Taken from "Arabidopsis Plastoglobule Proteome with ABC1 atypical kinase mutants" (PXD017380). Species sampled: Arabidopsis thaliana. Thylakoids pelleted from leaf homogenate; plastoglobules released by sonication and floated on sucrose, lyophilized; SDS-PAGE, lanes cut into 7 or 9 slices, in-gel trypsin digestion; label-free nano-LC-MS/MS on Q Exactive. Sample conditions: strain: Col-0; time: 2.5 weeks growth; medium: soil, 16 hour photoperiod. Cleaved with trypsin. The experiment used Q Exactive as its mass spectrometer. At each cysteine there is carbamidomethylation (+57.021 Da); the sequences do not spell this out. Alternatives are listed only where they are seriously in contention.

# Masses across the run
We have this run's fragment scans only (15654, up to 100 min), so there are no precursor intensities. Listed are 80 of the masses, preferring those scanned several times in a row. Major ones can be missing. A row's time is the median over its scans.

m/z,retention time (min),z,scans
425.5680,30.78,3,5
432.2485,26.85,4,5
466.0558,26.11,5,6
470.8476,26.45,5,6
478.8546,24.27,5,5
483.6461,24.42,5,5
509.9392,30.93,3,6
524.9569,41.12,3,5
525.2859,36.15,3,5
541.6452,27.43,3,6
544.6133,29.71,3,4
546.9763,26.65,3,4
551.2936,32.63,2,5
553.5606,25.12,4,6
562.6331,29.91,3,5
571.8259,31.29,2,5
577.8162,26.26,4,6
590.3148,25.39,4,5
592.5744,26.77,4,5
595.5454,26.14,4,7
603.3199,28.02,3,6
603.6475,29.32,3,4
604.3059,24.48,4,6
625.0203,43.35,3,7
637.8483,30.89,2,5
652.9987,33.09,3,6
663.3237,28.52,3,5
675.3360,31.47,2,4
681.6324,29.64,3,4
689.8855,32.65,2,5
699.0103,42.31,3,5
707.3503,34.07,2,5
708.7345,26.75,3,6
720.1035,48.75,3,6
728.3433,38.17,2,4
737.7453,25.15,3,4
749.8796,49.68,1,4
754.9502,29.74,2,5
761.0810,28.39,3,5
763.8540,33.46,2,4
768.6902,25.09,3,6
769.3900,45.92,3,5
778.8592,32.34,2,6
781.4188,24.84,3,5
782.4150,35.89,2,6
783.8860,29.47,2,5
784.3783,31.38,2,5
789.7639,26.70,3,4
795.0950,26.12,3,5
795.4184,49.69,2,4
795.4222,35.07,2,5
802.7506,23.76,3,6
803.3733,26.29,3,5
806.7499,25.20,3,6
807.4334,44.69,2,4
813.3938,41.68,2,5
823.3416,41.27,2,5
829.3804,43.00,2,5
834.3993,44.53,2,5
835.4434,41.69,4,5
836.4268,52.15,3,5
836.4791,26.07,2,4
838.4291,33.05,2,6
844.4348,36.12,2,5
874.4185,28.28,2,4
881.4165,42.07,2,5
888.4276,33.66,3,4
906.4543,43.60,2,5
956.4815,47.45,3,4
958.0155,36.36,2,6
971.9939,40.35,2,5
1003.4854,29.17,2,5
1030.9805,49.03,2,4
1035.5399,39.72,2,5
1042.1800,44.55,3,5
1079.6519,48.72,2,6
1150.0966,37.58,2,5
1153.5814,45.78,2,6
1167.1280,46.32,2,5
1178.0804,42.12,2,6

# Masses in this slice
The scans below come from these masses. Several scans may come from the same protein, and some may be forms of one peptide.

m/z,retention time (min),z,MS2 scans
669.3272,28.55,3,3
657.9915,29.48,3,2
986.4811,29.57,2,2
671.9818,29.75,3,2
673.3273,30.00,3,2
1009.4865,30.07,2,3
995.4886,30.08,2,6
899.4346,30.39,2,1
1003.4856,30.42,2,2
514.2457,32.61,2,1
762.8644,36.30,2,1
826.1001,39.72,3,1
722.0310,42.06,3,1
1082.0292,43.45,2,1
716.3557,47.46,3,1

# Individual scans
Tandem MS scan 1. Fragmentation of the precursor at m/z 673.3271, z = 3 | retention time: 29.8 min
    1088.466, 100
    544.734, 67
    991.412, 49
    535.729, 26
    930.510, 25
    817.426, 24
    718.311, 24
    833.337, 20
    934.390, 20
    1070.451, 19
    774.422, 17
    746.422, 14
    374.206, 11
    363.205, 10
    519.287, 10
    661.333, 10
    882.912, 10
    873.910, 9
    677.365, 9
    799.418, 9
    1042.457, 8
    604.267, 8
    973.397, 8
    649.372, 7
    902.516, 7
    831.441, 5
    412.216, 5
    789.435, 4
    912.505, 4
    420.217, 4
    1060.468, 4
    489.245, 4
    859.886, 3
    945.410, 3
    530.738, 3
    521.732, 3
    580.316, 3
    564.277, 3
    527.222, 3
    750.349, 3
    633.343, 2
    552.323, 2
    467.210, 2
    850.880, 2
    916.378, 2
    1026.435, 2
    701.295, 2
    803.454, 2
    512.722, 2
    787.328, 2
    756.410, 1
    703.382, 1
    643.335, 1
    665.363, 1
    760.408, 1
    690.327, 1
Suggested sequence: VGPPPAPSGGLPGTDNS(+27.99)DQAR
Confidence: highly likely
Ions assigned:
    1088.466, 100 [y10]
    544.734, 67 [y10++]
    991.412, 49 [y9]
    535.729, 26 [y10-H2O++]
    930.510, 25 [b11]
    817.426, 24 [b10]
    718.311, 24 [y6]
    833.337, 20 [y7]
    934.390, 20 [y8]
    1070.451, 19 [y10-H2O]
    774.422, 17 [n/a]
    746.422, 14 [n/a]
    374.206, 11 [n/a]
    363.205, 10 [internal PPPA]
    519.287, 10 [b6]
    661.333, 10 [n/a]
    882.912, 10 [y18++]
    873.910, 9 [y18-H2O++]
    677.365, 9 [n/a]
    799.418, 9 [b10-H2O]
    1042.457, 8 [n/a]
    604.267, 8 [y5]
    973.397, 8 [y9-H2O]
    649.372, 7 [n/a]
    902.516, 7 [a11]
    831.441, 5 [n/a]
    412.216, 5 [n/a]
    789.435, 4 [a10]
    912.505, 4 [b11-H2O]
    420.217, 4 [n/a]
    1060.468, 4 [n/a]
    489.245, 4 [y4]
    859.886, 3 [n/a]
    945.410, 3 [n/a]
    530.738, 3 [n/a]
    521.732, 3 [n/a]
    580.316, 3 [n/a]
    564.277, 3 [n/a]
    527.222, 3 [n/a]
    750.349, 3 [y15++]
    633.343, 2 [n/a]
    552.323, 2 [n/a]
    467.210, 2 [n/a]
    850.880, 2 [n/a]
    916.378, 2 [y8-H2O]
    1026.435, 2 [n/a]
    701.295, 2 [y6-NH3]
    803.454, 2 [n/a]
    512.722, 2 [n/a]
    787.328, 2 [n/a]
    756.410, 1 [n/a]
    703.382, 1 [b8]
    643.335, 1 [n/a]
    665.363, 1 [n/a]
    760.408, 1 [b9]
    690.327, 1 [n/a]

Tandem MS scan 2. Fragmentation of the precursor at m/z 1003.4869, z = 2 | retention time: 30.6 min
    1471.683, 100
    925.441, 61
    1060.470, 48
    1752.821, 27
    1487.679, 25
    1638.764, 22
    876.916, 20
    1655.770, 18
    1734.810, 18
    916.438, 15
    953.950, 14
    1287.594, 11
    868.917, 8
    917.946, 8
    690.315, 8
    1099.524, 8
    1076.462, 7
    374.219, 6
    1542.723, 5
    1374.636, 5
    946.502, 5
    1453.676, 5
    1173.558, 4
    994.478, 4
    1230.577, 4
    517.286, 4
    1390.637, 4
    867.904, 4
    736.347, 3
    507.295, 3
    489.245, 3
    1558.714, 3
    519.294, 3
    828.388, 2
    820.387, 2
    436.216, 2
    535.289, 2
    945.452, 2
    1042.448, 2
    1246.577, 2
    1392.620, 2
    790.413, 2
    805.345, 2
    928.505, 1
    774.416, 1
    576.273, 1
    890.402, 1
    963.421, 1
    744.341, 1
Suggested sequence: VGPPP(+15.99)APSGGLPGTDNSDQAR
Confidence: more likely than not
Ions assigned:
    1471.683, 100 [y15]
    925.441, 61 [y19++]
    1060.470, 48 [y10]
    1752.821, 27 [y18]
    1487.679, 25 [n/a]
    1638.764, 22 [y17-NH3]
    876.916, 20 [y18++]
    1655.770, 18 [y17]
    1734.810, 18 [y18-H2O]
    916.438, 15 [y19-H2O++]
    953.950, 14 [y20++]
    1287.594, 11 [y13]
    868.917, 8 [n/a]
    917.946, 8 [n/a]
    690.315, 8 [y6]
    1099.524, 8 [n/a]
    1076.462, 7 [n/a]
    374.219, 6 [y3]
    1542.723, 5 [y16]
    1374.636, 5 [y14]
    946.502, 5 [b11]
    1453.676, 5 [y15-H2O]
    1173.558, 4 [y11]
    994.478, 4 [prec-H2O++]
    1230.577, 4 [y12]
    517.286, 4 [b6-H2O]
    1390.637, 4 [n/a]
    867.904, 4 [y18-H2O++]
    736.347, 3 [y15++]
    507.295, 3 [a6]
    489.245, 3 [y4]
    1558.714, 3 [n/a]
    519.294, 3 [n/a]
    828.388, 2 [y17++]
    820.387, 2 [n/a]
    436.216, 2 [n/a]
    535.289, 2 [b6]
    945.452, 2 [y20-NH3++]
    1042.448, 2 [y10-H2O]
    1246.577, 2 [n/a]
    1392.620, 2 [n/a]
    790.413, 2 [n/a]
    805.345, 2 [y7]
    928.505, 1 [b11-H2O]
    774.416, 1 [n/a]
    576.273, 1 [y5]
    890.402, 1 [n/a]
    963.421, 1 [y9]
    744.341, 1 [n/a]

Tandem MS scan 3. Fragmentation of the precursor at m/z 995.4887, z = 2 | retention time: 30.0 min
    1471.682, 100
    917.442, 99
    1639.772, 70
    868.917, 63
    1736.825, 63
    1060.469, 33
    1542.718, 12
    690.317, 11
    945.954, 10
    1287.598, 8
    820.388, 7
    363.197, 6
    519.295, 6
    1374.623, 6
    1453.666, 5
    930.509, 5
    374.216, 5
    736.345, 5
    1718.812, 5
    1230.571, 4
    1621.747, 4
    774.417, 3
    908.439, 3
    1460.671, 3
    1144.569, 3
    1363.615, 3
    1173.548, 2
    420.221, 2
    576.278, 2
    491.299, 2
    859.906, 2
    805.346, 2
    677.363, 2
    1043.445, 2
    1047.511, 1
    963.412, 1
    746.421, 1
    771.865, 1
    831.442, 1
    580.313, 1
Compared with scan 1, the neutral mass is about 28.00 Da lighter. Recurring here: that scan's b6 and b11. Moved by the same mass: scan 1's y5 to 576.28, y6 to 690.32, y7 to 805.35, y9 to 963.41, y10 to 1060.47.
Suggested sequence: VGPPPAPSGGLPGTDNSDQAR
Confidence: almost certain
Ions assigned:
    1471.682, 100 [y15]
    917.442, 99 [y19++]
    1639.772, 70 [y17]
    868.917, 63 [y18++]
    1736.825, 63 [y18]
    1060.469, 33 [y10]
    1542.718, 12 [y16]
    690.317, 11 [y6]
    945.954, 10 [y20++]
    1287.598, 8 [y13]
    820.388, 7 [y17++]
    363.197, 6 [n/a]
    519.295, 6 [b6]
    1374.623, 6 [y14]
    1453.666, 5 [y15-H2O]
    930.509, 5 [b11]
    374.216, 5 [y3]
    736.345, 5 [y15++]
    1718.812, 5 [y18-H2O]
    1230.571, 4 [y12]
    1621.747, 4 [y17-H2O]
    774.417, 3 [n/a]
    908.439, 3 [y19-H2O++]
    1460.671, 3 [n/a]
    1144.569, 3 [n/a]
    1363.615, 3 [n/a]
    1173.548, 2 [y11]
    420.221, 2 [n/a]
    576.278, 2 [y5]
    491.299, 2 [a6]
    859.906, 2 [y18-H2O++]
    805.346, 2 [y7]
    677.363, 2 [n/a]
    1043.445, 2 [y10-NH3]
    1047.511, 1 [n/a]
    963.412, 1 [y9]
    746.421, 1 [n/a]
    771.865, 1 [y16++]
    831.442, 1 [n/a]
    580.313, 1 [n/a]

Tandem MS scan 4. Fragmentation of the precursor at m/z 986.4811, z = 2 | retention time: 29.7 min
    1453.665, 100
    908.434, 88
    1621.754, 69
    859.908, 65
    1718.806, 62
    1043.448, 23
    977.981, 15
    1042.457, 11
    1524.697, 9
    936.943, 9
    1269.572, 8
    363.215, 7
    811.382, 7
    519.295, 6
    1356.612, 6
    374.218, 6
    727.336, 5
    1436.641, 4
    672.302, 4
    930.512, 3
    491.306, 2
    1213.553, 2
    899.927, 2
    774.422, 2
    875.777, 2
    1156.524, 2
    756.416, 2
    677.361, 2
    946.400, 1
Relative to scan 3, the neutral mass is about 18.02 Da lighter. The peaks in common include that scan's b6, b11 and y3. Moved by the same mass: that scan's y6 to 672.30, y10 to 1042.46, y13 to 1269.57, y14 to 1356.61, y15 to 1453.67.
Suggested sequence: VGPPPAPSGGLPGTDNSD(-18.01)QAR
Confidence: about even
Next best: VGPPPAPSGGLPGTDNS(-18.01)DQAR (less likely); VGPPPAPSGGLPGTD(-18.01)NSDQAR (less likely)
Ions assigned, assuming the first:
    1453.665, 100 [y15]
    908.434, 88 [y19++]
    1621.754, 69 [y17]
    859.908, 65 [y18++]
    1718.806, 62 [y18]
    1043.448, 23 [n/a]
    977.981, 15 [n/a]
    1042.457, 11 [y10]
    1524.697, 9 [y16]
    936.943, 9 [y20++]
    1269.572, 8 [y13]
    363.215, 7 [n/a]
    811.382, 7 [y17++]
    519.295, 6 [b6]
    1356.612, 6 [y14]
    374.218, 6 [y3]
    727.336, 5 [y15++]
    1436.641, 4 [y15-NH3]
    672.302, 4 [y6]
    930.512, 3 [b11]
    491.306, 2 [n/a]
    1213.553, 2 [n/a]
    899.927, 2 [y19-NH3++]
    774.422, 2 [n/a]
    875.777, 2 [n/a]
    1156.524, 2 [n/a]
    756.416, 2 [n/a]
    677.361, 2 [n/a]
    946.400, 1 [n/a]

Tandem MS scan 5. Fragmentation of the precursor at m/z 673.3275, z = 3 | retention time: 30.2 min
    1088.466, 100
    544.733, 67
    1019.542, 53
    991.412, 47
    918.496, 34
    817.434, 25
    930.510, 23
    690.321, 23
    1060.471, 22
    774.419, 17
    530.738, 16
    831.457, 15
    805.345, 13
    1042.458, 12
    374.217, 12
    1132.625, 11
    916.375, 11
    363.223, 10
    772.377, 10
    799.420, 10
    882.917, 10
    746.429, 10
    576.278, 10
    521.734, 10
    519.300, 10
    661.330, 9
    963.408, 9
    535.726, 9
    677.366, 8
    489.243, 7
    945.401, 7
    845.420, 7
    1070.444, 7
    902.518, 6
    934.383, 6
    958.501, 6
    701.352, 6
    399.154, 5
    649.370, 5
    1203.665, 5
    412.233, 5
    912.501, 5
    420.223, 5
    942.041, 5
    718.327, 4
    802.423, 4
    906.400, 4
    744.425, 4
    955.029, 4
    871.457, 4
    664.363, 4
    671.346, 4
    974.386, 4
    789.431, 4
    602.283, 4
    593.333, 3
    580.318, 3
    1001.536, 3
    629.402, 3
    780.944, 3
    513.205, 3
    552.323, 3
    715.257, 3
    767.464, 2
The same precursor as scan 1 and at about the same time. A modification may sit on another residue here, which would move the fragments between the two sites. The peaks in common include scan 1's b10, b11, y4, y8, y9, y10, y10++ and y18++.
Suggested sequence: VGPPPAPSGGLPGT(+27.99)DNSDQAR
Confidence: highly likely
Ions assigned:
    1088.466, 100 [y10]
    544.733, 67 [y10++]
    1019.542, 53 [n/a]
    991.412, 47 [y9]
    918.496, 34 [n/a]
    817.434, 25 [b10]
    930.510, 23 [b11]
    690.321, 23 [y6]
    1060.471, 22 [n/a]
    774.419, 17 [n/a]
    530.738, 16 [n/a]
    831.457, 15 [n/a]
    805.345, 13 [y7]
    1042.458, 12 [n/a]
    374.217, 12 [y3]
    1132.625, 11 [n/a]
    916.375, 11 [y8-H2O]
    363.223, 10 [n/a]
    772.377, 10 [n/a]
    799.420, 10 [b10-H2O]
    882.917, 10 [y18++]
    746.429, 10 [n/a]
    576.278, 10 [y5]
    521.734, 10 [n/a]
    519.300, 10 [b6]
    661.330, 9 [n/a]
    963.408, 9 [n/a]
    535.726, 9 [y10-H2O++]
    677.366, 8 [n/a]
    489.243, 7 [y4]
    945.401, 7 [n/a]
    845.420, 7 [n/a]
    1070.444, 7 [y10-H2O]
    902.518, 6 [a11]
    934.383, 6 [y8]
    958.501, 6 [n/a]
    701.352, 6 [n/a]
    399.154, 5 [internal PGT(+27.99)D]
    649.370, 5 [n/a]
    1203.665, 5 [n/a]
    412.233, 5 [n/a]
    912.501, 5 [b11-H2O]
    420.223, 5 [n/a]
    942.041, 5 [n/a]
    718.327, 4 [n/a]
    802.423, 4 [n/a]
    906.400, 4 [n/a]
    744.425, 4 [n/a]
    955.029, 4 [n/a]
    871.457, 4 [n/a]
    664.363, 4 [n/a]
    671.346, 4 [n/a]
    974.386, 4 [y9-NH3]
    789.431, 4 [a10]
    602.283, 4 [n/a]
    593.333, 3 [n/a]
    580.318, 3 [n/a]
    1001.536, 3 [n/a]
    629.402, 3 [n/a]
    780.944, 3 [n/a]
    513.205, 3 [n/a]
    552.323, 3 [n/a]
    715.257, 3 [n/a]
    767.464, 2 [n/a]

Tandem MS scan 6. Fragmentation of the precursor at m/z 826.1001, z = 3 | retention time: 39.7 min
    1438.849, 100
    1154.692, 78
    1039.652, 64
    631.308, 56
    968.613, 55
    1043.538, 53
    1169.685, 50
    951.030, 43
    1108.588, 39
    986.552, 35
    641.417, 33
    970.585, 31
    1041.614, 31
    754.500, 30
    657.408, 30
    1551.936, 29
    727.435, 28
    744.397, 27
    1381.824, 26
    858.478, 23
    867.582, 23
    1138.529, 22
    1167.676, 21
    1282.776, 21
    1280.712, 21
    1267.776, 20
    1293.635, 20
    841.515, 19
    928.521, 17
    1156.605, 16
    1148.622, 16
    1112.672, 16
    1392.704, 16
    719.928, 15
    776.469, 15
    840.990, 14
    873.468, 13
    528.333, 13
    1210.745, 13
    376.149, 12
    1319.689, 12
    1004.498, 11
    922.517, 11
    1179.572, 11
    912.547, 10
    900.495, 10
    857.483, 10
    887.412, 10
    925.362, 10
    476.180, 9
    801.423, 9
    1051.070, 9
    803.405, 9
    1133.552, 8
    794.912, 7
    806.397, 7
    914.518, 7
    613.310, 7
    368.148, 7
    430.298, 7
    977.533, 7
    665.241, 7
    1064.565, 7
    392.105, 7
Suggested sequence: LM(+15.99)DEAGYEIGNLDATLILQRPK
Confidence: almost certain
Ions assigned:
    1438.849, 100 [y13]
    1154.692, 78 [y10]
    1039.652, 64 [y9]
    631.308, 56 [n/a]
    968.613, 55 [y8]
    1043.538, 53 [n/a]
    1169.685, 50 [n/a]
    951.030, 43 [y17++]
    1108.588, 39 [y20++]
    986.552, 35 [y18++]
    641.417, 33 [y5]
    970.585, 31 [n/a]
    1041.614, 31 [n/a]
    754.500, 30 [y6]
    657.408, 30 [n/a]
    1551.936, 29 [y14]
    727.435, 28 [n/a]
    744.397, 27 [n/a]
    1381.824, 26 [y12]
    858.478, 23 [n/a]
    867.582, 23 [y7]
    1138.529, 22 [n/a]
    1167.676, 21 [n/a]
    1282.776, 21 [n/a]
    1280.712, 21 [n/a]
    1267.776, 20 [y11]
    1293.635, 20 [n/a]
    841.515, 19 [n/a]
    928.521, 17 [n/a]
    1156.605, 16 [b21-H2O++]
    1148.622, 16 [n/a]
    1112.672, 16 [n/a]
    1392.704, 16 [n/a]
    719.928, 15 [y13++]
    776.469, 15 [y14++]
    840.990, 14 [y15++]
    873.468, 13 [n/a]
    528.333, 13 [y4]
    1210.745, 13 [n/a]
    376.149, 12 [b3]
    1319.689, 12 [n/a]
    1004.498, 11 [n/a]
    922.517, 11 [y16++]
    1179.572, 11 [n/a]
    912.547, 10 [n/a]
    900.495, 10 [n/a]
    857.483, 10 [n/a]
    887.412, 10 [n/a]
    925.362, 10 [b8]
    476.180, 9 [n/a]
    801.423, 9 [n/a]
    1051.070, 9 [y19++]
    803.405, 9 [n/a]
    1133.552, 8 [n/a]
    794.912, 7 [n/a]
    806.397, 7 [n/a]
    914.518, 7 [n/a]
    613.310, 7 [n/a]
    368.148, 7 [n/a]
    430.298, 7 [n/a]
    977.533, 7 [y18-H2O++]
    665.241, 7 [n/a]
    1064.565, 7 [n/a]
    392.105, 7 [n/a]

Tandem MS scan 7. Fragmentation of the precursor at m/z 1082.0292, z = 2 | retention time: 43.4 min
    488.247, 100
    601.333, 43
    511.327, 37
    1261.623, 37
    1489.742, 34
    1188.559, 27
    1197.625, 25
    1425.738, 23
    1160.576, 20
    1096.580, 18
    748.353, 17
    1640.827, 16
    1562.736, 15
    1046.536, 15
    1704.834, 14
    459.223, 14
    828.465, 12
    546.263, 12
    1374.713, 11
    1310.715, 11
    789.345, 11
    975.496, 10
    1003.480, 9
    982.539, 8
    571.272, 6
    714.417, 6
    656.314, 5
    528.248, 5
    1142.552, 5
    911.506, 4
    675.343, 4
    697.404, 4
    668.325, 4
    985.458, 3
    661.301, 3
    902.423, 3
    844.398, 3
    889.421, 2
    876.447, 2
Suggested sequence: (-17.03)-QAYLSQDLTNAM(+15.99)NILPESR
Confidence: almost certain
Ions assigned:
    488.247, 100 [y4]
    601.333, 43 [y5]
    511.327, 37 [n/a]
    1261.623, 37 [y11]
    1489.742, 34 [y13]
    1188.559, 27 [b11]
    1197.625, 25 [y11-CH4SO]
    1425.738, 23 [y13-CH4SO]
    1160.576, 20 [y10]
    1096.580, 18 [y10-CH4SO]
    748.353, 17 [n/a]
    1640.827, 16 [y15-CH4SO]
    1562.736, 15 [b14]
    1046.536, 15 [y9]
    1704.834, 14 [y15]
    459.223, 14 [b4]
    828.465, 12 [y7]
    546.263, 12 [b5]
    1374.713, 11 [y12]
    1310.715, 11 [y12-CH4SO]
    789.345, 11 [b7]
    975.496, 10 [y8]
    1003.480, 9 [b9]
    982.539, 8 [y9-CH4SO]
    571.272, 6 [n/a]
    714.417, 6 [y6]
    656.314, 5 [b6-H2O]
    528.248, 5 [b5-H2O]
    1142.552, 5 [y10-H2O]
    911.506, 4 [n/a]
    675.343, 4 [n/a]
    697.404, 4 [n/a]
    668.325, 4 [n/a]
    985.458, 3 [b9-H2O]
    661.301, 3 [n/a]
    902.423, 3 [b8]
    844.398, 3 [y15-NH3++]
    889.421, 2 [n/a]
    876.447, 2 [n/a]

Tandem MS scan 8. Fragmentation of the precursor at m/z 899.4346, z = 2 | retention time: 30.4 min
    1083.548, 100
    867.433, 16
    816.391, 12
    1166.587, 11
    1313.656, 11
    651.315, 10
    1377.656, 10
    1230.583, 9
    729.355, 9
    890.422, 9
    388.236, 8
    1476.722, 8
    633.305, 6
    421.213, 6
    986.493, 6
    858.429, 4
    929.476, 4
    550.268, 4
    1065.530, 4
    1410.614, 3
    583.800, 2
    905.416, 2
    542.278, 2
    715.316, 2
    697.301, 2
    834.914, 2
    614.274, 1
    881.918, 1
Suggested sequence: EKYFM(+15.99)PGLSPEDAAAR
Confidence: almost certain
Ions assigned:
    1083.548, 100 [y11]
    867.433, 16 [prec-CH4SO++]
    816.391, 12 [y8]
    1166.587, 11 [y12-CH4SO]
    1313.656, 11 [y13-CH4SO]
    651.315, 10 [b5-CH4SO]
    1377.656, 10 [y13]
    1230.583, 9 [y12]
    729.355, 9 [y7]
    890.422, 9 [prec-H2O++]
    388.236, 8 [y4]
    1476.722, 8 [y14-CH4SO]
    633.305, 6 [n/a]
    421.213, 6 [b3]
    986.493, 6 [y10]
    858.429, 4 [n/a]
    929.476, 4 [y9]
    550.268, 4 [b4-H2O]
    1065.530, 4 [y11-H2O]
    1410.614, 3 [b12]
    583.800, 2 [n/a]
    905.416, 2 [n/a]
    542.278, 2 [y11++]
    715.316, 2 [b5]
    697.301, 2 [b5-H2O]
    834.914, 2 [y15++]
    614.274, 1 [n/a]
    881.918, 1 [n/a]

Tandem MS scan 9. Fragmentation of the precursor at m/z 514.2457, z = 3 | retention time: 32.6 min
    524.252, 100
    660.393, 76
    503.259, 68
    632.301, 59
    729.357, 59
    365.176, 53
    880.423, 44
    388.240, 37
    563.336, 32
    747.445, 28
Suggested sequence: YFM(+15.99)PGLSPEDAAAR
Confidence: about even
Ions assigned:
    524.252, 100 [n/a]
    660.393, 76 [n/a]
    503.259, 68 [y5]
    632.301, 59 [y6]
    729.357, 59 [y7]
    365.176, 53 [y7++]
    880.423, 44 [n/a]
    388.240, 37 [n/a]
    563.336, 32 [n/a]
    747.445, 28 [n/a]

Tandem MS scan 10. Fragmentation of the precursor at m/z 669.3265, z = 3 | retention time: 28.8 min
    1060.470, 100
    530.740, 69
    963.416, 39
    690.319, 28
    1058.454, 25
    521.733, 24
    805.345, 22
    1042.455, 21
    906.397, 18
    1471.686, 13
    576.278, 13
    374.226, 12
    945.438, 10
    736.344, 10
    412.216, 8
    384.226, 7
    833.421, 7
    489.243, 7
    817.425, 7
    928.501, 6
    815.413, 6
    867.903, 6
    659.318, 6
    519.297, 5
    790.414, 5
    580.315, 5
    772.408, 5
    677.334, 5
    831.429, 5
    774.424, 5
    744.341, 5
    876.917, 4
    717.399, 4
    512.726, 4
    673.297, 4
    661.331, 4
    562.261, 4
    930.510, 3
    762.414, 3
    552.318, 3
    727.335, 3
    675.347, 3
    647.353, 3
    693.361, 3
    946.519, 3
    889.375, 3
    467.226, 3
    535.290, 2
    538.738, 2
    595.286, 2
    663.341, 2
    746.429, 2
Suggested sequence: VGPP(+15.99)PAPSGGLPGTDNSDQAR
Confidence: less likely
Next best: VGPPP(+15.99)APSGGLPGTDNSDQAR (less likely); VGP(+15.99)PPAPSGGLPGTDNSDQAR (less likely)
Ions assigned, assuming the first:
    1060.470, 100 [y10]
    530.740, 69 [y10++]
    963.416, 39 [y9]
    690.319, 28 [y6]
    1058.454, 25 [n/a]
    521.733, 24 [y10-H2O++]
    805.345, 22 [y7]
    1042.455, 21 [y10-H2O]
    906.397, 18 [y8]
    1471.686, 13 [y15]
    576.278, 13 [y5]
    374.226, 12 [n/a]
    945.438, 10 [y20-NH3++]
    736.344, 10 [y15++]
    412.216, 8 [n/a]
    384.226, 7 [n/a]
    833.421, 7 [b10]
    489.243, 7 [y4]
    817.425, 7 [n/a]
    928.501, 6 [b11-H2O]
    815.413, 6 [b10-H2O]
    867.903, 6 [y18-H2O++]
    659.318, 6 [n/a]
    519.297, 5 [n/a]
    790.414, 5 [n/a]
    580.315, 5 [n/a]
    772.408, 5 [n/a]
    677.334, 5 [n/a]
    831.429, 5 [n/a]
    774.424, 5 [n/a]
    744.341, 5 [n/a]
    876.917, 4 [y18++]
    717.399, 4 [n/a]
    512.726, 4 [n/a]
    673.297, 4 [y6-NH3]
    661.331, 4 [n/a]
    562.261, 4 [n/a]
    930.510, 3 [n/a]
    762.414, 3 [n/a]
    552.318, 3 [n/a]
    727.335, 3 [y15-H2O++]
    675.347, 3 [n/a]
    647.353, 3 [n/a]
    693.361, 3 [n/a]
    946.519, 3 [n/a]
    889.375, 3 [y8-NH3]
    467.226, 3 [internal PAPSGG]
    535.290, 2 [b6]
    538.738, 2 [n/a]
    595.286, 2 [n/a]
    663.341, 2 [n/a]
    746.429, 2 [n/a]

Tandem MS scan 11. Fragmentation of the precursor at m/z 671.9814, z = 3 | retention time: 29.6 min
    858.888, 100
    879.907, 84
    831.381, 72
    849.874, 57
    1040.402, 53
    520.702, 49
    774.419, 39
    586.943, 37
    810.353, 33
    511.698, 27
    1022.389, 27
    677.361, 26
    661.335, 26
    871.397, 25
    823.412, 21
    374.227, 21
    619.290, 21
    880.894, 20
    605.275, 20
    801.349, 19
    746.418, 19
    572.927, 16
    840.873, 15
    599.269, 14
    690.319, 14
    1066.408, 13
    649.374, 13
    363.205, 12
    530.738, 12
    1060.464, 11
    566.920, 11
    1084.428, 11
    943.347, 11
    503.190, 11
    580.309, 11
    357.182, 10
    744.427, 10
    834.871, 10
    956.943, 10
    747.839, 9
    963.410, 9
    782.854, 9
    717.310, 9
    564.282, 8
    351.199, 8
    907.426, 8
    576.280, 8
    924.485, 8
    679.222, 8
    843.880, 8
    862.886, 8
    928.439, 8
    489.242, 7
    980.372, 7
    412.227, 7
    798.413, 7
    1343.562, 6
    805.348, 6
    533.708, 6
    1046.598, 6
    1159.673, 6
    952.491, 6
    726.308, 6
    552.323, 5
Suggested sequence: unassigned

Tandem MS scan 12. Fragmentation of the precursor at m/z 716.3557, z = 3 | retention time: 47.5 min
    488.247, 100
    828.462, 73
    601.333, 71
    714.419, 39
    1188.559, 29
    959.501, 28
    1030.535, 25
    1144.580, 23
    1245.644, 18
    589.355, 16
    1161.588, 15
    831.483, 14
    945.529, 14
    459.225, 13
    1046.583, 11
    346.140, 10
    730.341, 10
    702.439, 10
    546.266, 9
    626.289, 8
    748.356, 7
Relative to scan 7, this peptide measures about 16.00 Da lighter. Shared peaks include that scan's b4, b5, b11, y4, y5, y6 and y7. Shifted by that mass: that scan's y8 to 959.50, y9 to 1030.54, y10 to 1144.58, y11 to 1245.64.
Suggested sequence: (-17.03)-QAYLSQDLTNAMNILPESR
Confidence: almost certain
Ions assigned:
    488.247, 100 [y4]
    828.462, 73 [y7]
    601.333, 71 [y5]
    714.419, 39 [y6]
    1188.559, 29 [b11]
    959.501, 28 [y8]
    1030.535, 25 [y9]
    1144.580, 23 [y10]
    1245.644, 18 [y11]
    589.355, 16 [n/a]
    1161.588, 15 [n/a]
    831.483, 14 [n/a]
    945.529, 14 [n/a]
    459.225, 13 [b4]
    1046.583, 11 [n/a]
    346.140, 10 [b3]
    730.341, 10 [n/a]
    702.439, 10 [n/a]
    546.266, 9 [b5]
    626.289, 8 [n/a]
    748.356, 7 [n/a]

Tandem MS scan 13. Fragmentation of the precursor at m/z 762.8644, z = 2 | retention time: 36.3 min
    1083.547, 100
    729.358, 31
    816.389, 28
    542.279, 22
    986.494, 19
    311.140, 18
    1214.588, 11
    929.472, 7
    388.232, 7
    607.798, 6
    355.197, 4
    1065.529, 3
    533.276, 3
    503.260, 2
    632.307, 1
Compared with scan 8, the neutral mass is about 273.14 Da lighter. Shared peaks include that scan's y4, y7, y8, y9, y10, y11 and y11++.
Suggested sequence: YFMPGLSPEDAAAR
Confidence: almost certain
Ions assigned:
    1083.547, 100 [y11]
    729.358, 31 [y7]
    816.389, 28 [y8]
    542.279, 22 [y11++]
    986.494, 19 [y10]
    311.140, 18 [b2]
    1214.588, 11 [y12]
    929.472, 7 [y9]
    388.232, 7 [y4]
    607.798, 6 [y12++]
    355.197, 4 [internal PGLS]
    1065.529, 3 [y11-H2O]
    533.276, 3 [y11-H2O++]
    503.260, 2 [y5]
    632.307, 1 [y6]

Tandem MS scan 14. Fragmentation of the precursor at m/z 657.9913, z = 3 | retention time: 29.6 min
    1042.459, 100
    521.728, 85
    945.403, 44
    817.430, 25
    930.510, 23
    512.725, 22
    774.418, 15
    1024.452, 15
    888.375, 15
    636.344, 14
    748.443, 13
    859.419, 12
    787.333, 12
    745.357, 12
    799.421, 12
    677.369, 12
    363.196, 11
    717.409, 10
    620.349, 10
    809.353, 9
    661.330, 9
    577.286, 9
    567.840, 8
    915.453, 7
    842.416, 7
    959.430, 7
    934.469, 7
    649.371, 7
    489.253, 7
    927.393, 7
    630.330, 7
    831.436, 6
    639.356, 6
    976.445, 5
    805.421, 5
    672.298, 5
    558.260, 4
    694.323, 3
Suggested sequence: VGPPPAPSGGLPGTDNSD(-18.01)QAR
Confidence: less likely
Next best: VGPPPAPSGGLPGTDNS(-18.01)DQAR (less likely)
Ions assigned, assuming the first:
    1042.459, 100 [y10]
    521.728, 85 [y10++]
    945.403, 44 [y9]
    817.430, 25 [b10]
    930.510, 23 [b11]
    512.725, 22 [y10-H2O++]
    774.418, 15 [n/a]
    1024.452, 15 [y10-H2O]
    888.375, 15 [y8]
    636.344, 14 [n/a]
    748.443, 13 [n/a]
    859.419, 12 [n/a]
    787.333, 12 [y7]
    745.357, 12 [n/a]
    799.421, 12 [b10-H2O]
    677.369, 12 [n/a]
    363.196, 11 [n/a]
    717.409, 10 [n/a]
    620.349, 10 [n/a]
    809.353, 9 [n/a]
    661.330, 9 [n/a]
    577.286, 9 [n/a]
    567.840, 8 [n/a]
    915.453, 7 [n/a]
    842.416, 7 [n/a]
    959.430, 7 [n/a]
    934.469, 7 [n/a]
    649.371, 7 [n/a]
    489.253, 7 [n/a]
    927.393, 7 [y9-H2O]
    630.330, 7 [n/a]
    831.436, 6 [n/a]
    639.356, 6 [n/a]
    976.445, 5 [n/a]
    805.421, 5 [n/a]
    672.298, 5 [y6]
    558.260, 4 [y5]
    694.323, 3 [n/a]

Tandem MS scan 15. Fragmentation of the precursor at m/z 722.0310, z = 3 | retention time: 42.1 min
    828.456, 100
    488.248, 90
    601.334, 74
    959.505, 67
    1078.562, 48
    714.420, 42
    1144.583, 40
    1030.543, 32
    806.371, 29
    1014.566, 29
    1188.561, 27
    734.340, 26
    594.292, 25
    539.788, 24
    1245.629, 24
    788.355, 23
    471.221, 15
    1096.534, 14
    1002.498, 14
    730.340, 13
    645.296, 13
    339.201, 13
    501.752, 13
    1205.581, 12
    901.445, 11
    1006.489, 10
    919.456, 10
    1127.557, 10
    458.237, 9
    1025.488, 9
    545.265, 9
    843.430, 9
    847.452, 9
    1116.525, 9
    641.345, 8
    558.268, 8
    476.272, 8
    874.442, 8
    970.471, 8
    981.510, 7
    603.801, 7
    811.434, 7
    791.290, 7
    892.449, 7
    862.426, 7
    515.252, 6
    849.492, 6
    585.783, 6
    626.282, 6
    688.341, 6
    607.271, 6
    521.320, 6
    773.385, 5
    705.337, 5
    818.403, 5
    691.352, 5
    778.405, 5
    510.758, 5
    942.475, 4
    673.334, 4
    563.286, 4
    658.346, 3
Relative to scan 12, the neutral mass is about 17.03 Da heavier. Recurring here: scan 12's y4, y5, y6, y7, y8, y9, y10 and y11. Shifted by that mass: scan 12's b5 to 563.29, b11 to 1205.58.
Suggested sequence: QAYLSQDLTNAMNILPESR
Confidence: almost certain
Ions assigned:
    828.456, 100 [y7]
    488.248, 90 [y4]
    601.334, 74 [y5]
    959.505, 67 [y8]
    1078.562, 48 [n/a]
    714.420, 42 [y6]
    1144.583, 40 [y10]
    1030.543, 32 [y9]
    806.371, 29 [b7]
    1014.566, 29 [n/a]
    1188.561, 27 [b11-NH3]
    734.340, 26 [n/a]
    594.292, 25 [n/a]
    539.788, 24 [n/a]
    1245.629, 24 [y11]
    788.355, 23 [b7-H2O]
    471.221, 15 [y4-NH3]
    1096.534, 14 [n/a]
    1002.498, 14 [b9-H2O]
    730.340, 13 [n/a]
    645.296, 13 [n/a]
    339.201, 13 [n/a]
    501.752, 13 [n/a]
    1205.581, 12 [b11]
    901.445, 11 [n/a]
    1006.489, 10 [n/a]
    919.456, 10 [b8]
    1127.557, 10 [y10-NH3]
    458.237, 9 [b4-H2O]
    1025.488, 9 [n/a]
    545.265, 9 [n/a]
    843.430, 9 [n/a]
    847.452, 9 [n/a]
    1116.525, 9 [b10-H2O]
    641.345, 8 [n/a]
    558.268, 8 [n/a]
    476.272, 8 [n/a]
    874.442, 8 [n/a]
    970.471, 8 [n/a]
    981.510, 7 [n/a]
    603.801, 7 [n/a]
    811.434, 7 [y7-NH3]
    791.290, 7 [n/a]
    892.449, 7 [y16-H2O++]
    862.426, 7 [n/a]
    515.252, 6 [n/a]
    849.492, 6 [n/a]
    585.783, 6 [n/a]
    626.282, 6 [n/a]
    688.341, 6 [n/a]
    607.271, 6 [n/a]
    521.320, 6 [n/a]
    773.385, 5 [n/a]
    705.337, 5 [n/a]
    818.403, 5 [n/a]
    691.352, 5 [b6]
    778.405, 5 [n/a]
    510.758, 5 [n/a]
    942.475, 4 [y8-NH3]
    673.334, 4 [b6-H2O]
    563.286, 4 [b5]
    658.346, 3 [n/a]

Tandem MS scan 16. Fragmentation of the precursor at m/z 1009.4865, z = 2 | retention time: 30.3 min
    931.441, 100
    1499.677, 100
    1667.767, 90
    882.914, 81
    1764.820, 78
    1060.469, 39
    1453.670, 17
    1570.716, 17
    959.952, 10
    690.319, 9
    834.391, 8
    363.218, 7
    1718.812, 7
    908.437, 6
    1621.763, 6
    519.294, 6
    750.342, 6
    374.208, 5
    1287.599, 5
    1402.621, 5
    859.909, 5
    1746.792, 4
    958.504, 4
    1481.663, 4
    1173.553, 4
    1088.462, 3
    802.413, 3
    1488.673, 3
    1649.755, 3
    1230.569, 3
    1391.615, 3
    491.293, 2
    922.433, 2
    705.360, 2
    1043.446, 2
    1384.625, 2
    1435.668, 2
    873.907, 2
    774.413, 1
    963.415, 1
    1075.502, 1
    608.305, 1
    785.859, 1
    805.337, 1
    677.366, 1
Same neutral mass as scan 1, in a different charge state. A modification may sit on another residue here, which would move the fragments between the two sites. Recurring here: scan 1's b6, y15++ and y18++.
Suggested sequence: VGPPPAPS(+27.99)GGLPGTDNSDQAR
Confidence: highly likely
Ions assigned:
    931.441, 100 [y19++]
    1499.677, 100 [y15]
    1667.767, 90 [y17]
    882.914, 81 [y18++]
    1764.820, 78 [y18]
    1060.469, 39 [y10]
    1453.670, 17 [n/a]
    1570.716, 17 [y16]
    959.952, 10 [y20++]
    690.319, 9 [y6]
    834.391, 8 [y17++]
    363.218, 7 [n/a]
    1718.812, 7 [n/a]
    908.437, 6 [n/a]
    1621.763, 6 [n/a]
    519.294, 6 [b6]
    750.342, 6 [y15++]
    374.208, 5 [n/a]
    1287.599, 5 [y13]
    1402.621, 5 [y14]
    859.909, 5 [n/a]
    1746.792, 4 [n/a]
    958.504, 4 [b11]
    1481.663, 4 [y15-H2O]
    1173.553, 4 [y11]
    1088.462, 3 [n/a]
    802.413, 3 [n/a]
    1488.673, 3 [n/a]
    1649.755, 3 [y17-H2O]
    1230.569, 3 [y12]
    1391.615, 3 [n/a]
    491.293, 2 [n/a]
    922.433, 2 [y19-H2O++]
    705.360, 2 [n/a]
    1043.446, 2 [y10-NH3]
    1384.625, 2 [y14-H2O]
    1435.668, 2 [n/a]
    873.907, 2 [y18-H2O++]
    774.413, 1 [n/a]
    963.415, 1 [y9]
    1075.502, 1 [n/a]
    608.305, 1 [n/a]
    785.859, 1 [y16++]
    805.337, 1 [n/a]
    677.366, 1 [n/a]

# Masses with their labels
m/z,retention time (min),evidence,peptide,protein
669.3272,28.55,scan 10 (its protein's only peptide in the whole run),VGPP(+15.99)PAPSGGLPGTDNSDQAR (only a guess),"16 kDa subunit of oxygen evolving system of photosystem II (A0A178UY46), if the peptide is right (rests on one peptide)"
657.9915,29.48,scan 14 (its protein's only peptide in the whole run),VGPPPAPSGGLPGTDNSD(-18.01)QAR (only a guess),"16 kDa subunit of oxygen evolving system of photosystem II (A0A178UY46), if the peptide is right (rests on one peptide)"
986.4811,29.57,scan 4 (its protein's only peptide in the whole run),VGPPPAPSGGLPGTDNSD(-18.01)QAR (site uncertain),16 kDa subunit of oxygen evolving system of photosystem II (A0A178UY46) (rests on one peptide)
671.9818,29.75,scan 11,unknown,-
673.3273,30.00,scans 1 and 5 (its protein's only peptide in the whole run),VGPPPAPSGGLPGTDNS(+27.99)DQAR,16 kDa subunit of oxygen evolving system of photosystem II (A0A178UY46) (rests on one peptide)
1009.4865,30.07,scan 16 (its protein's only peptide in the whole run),VGPPPAPS(+27.99)GGLPGTDNSDQAR,16 kDa subunit of oxygen evolving system of photosystem II (A0A178UY46) (rests on one peptide)
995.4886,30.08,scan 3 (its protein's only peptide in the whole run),VGPPPAPSGGLPGTDNSDQAR,16 kDa subunit of oxygen evolving system of photosystem II (A0A178UY46) (rests on one peptide)
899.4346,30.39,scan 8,EKYFM(+15.99)PGLSPEDAAAR,PNSL2
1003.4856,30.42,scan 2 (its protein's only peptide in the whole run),VGPPP(+15.99)APSGGLPGTDNSDQAR (uncertain),"16 kDa subunit of oxygen evolving system of photosystem II (A0A178UY46), if the peptide is right (rests on one peptide)"
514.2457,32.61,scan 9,YFM(+15.99)PGLSPEDAAAR (uncertain),"PNSL2, if the peptide is right"
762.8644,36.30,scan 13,YFMPGLSPEDAAAR,PNSL2
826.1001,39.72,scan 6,LM(+15.99)DEAGYEIGNLDATLILQRPK,ISPF
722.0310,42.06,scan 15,QAYLSQDLTNAMNILPESR,PNSL2
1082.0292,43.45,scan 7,(-17.03)-QAYLSQDLTNAM(+15.99)NILPESR,PNSL2
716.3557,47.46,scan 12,(-17.03)-QAYLSQDLTNAMNILPESR,PNSL2

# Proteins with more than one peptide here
- Scans 7, 8, 12, 13 and 15: 3 peptides of Photosynthetic NDH subunit of lumenal location 2, chloroplastic (PNSL2, Q9XI73). These scans cover residues 77-92 and 123-141 of its 190 residues. Scan 9 may belong here too.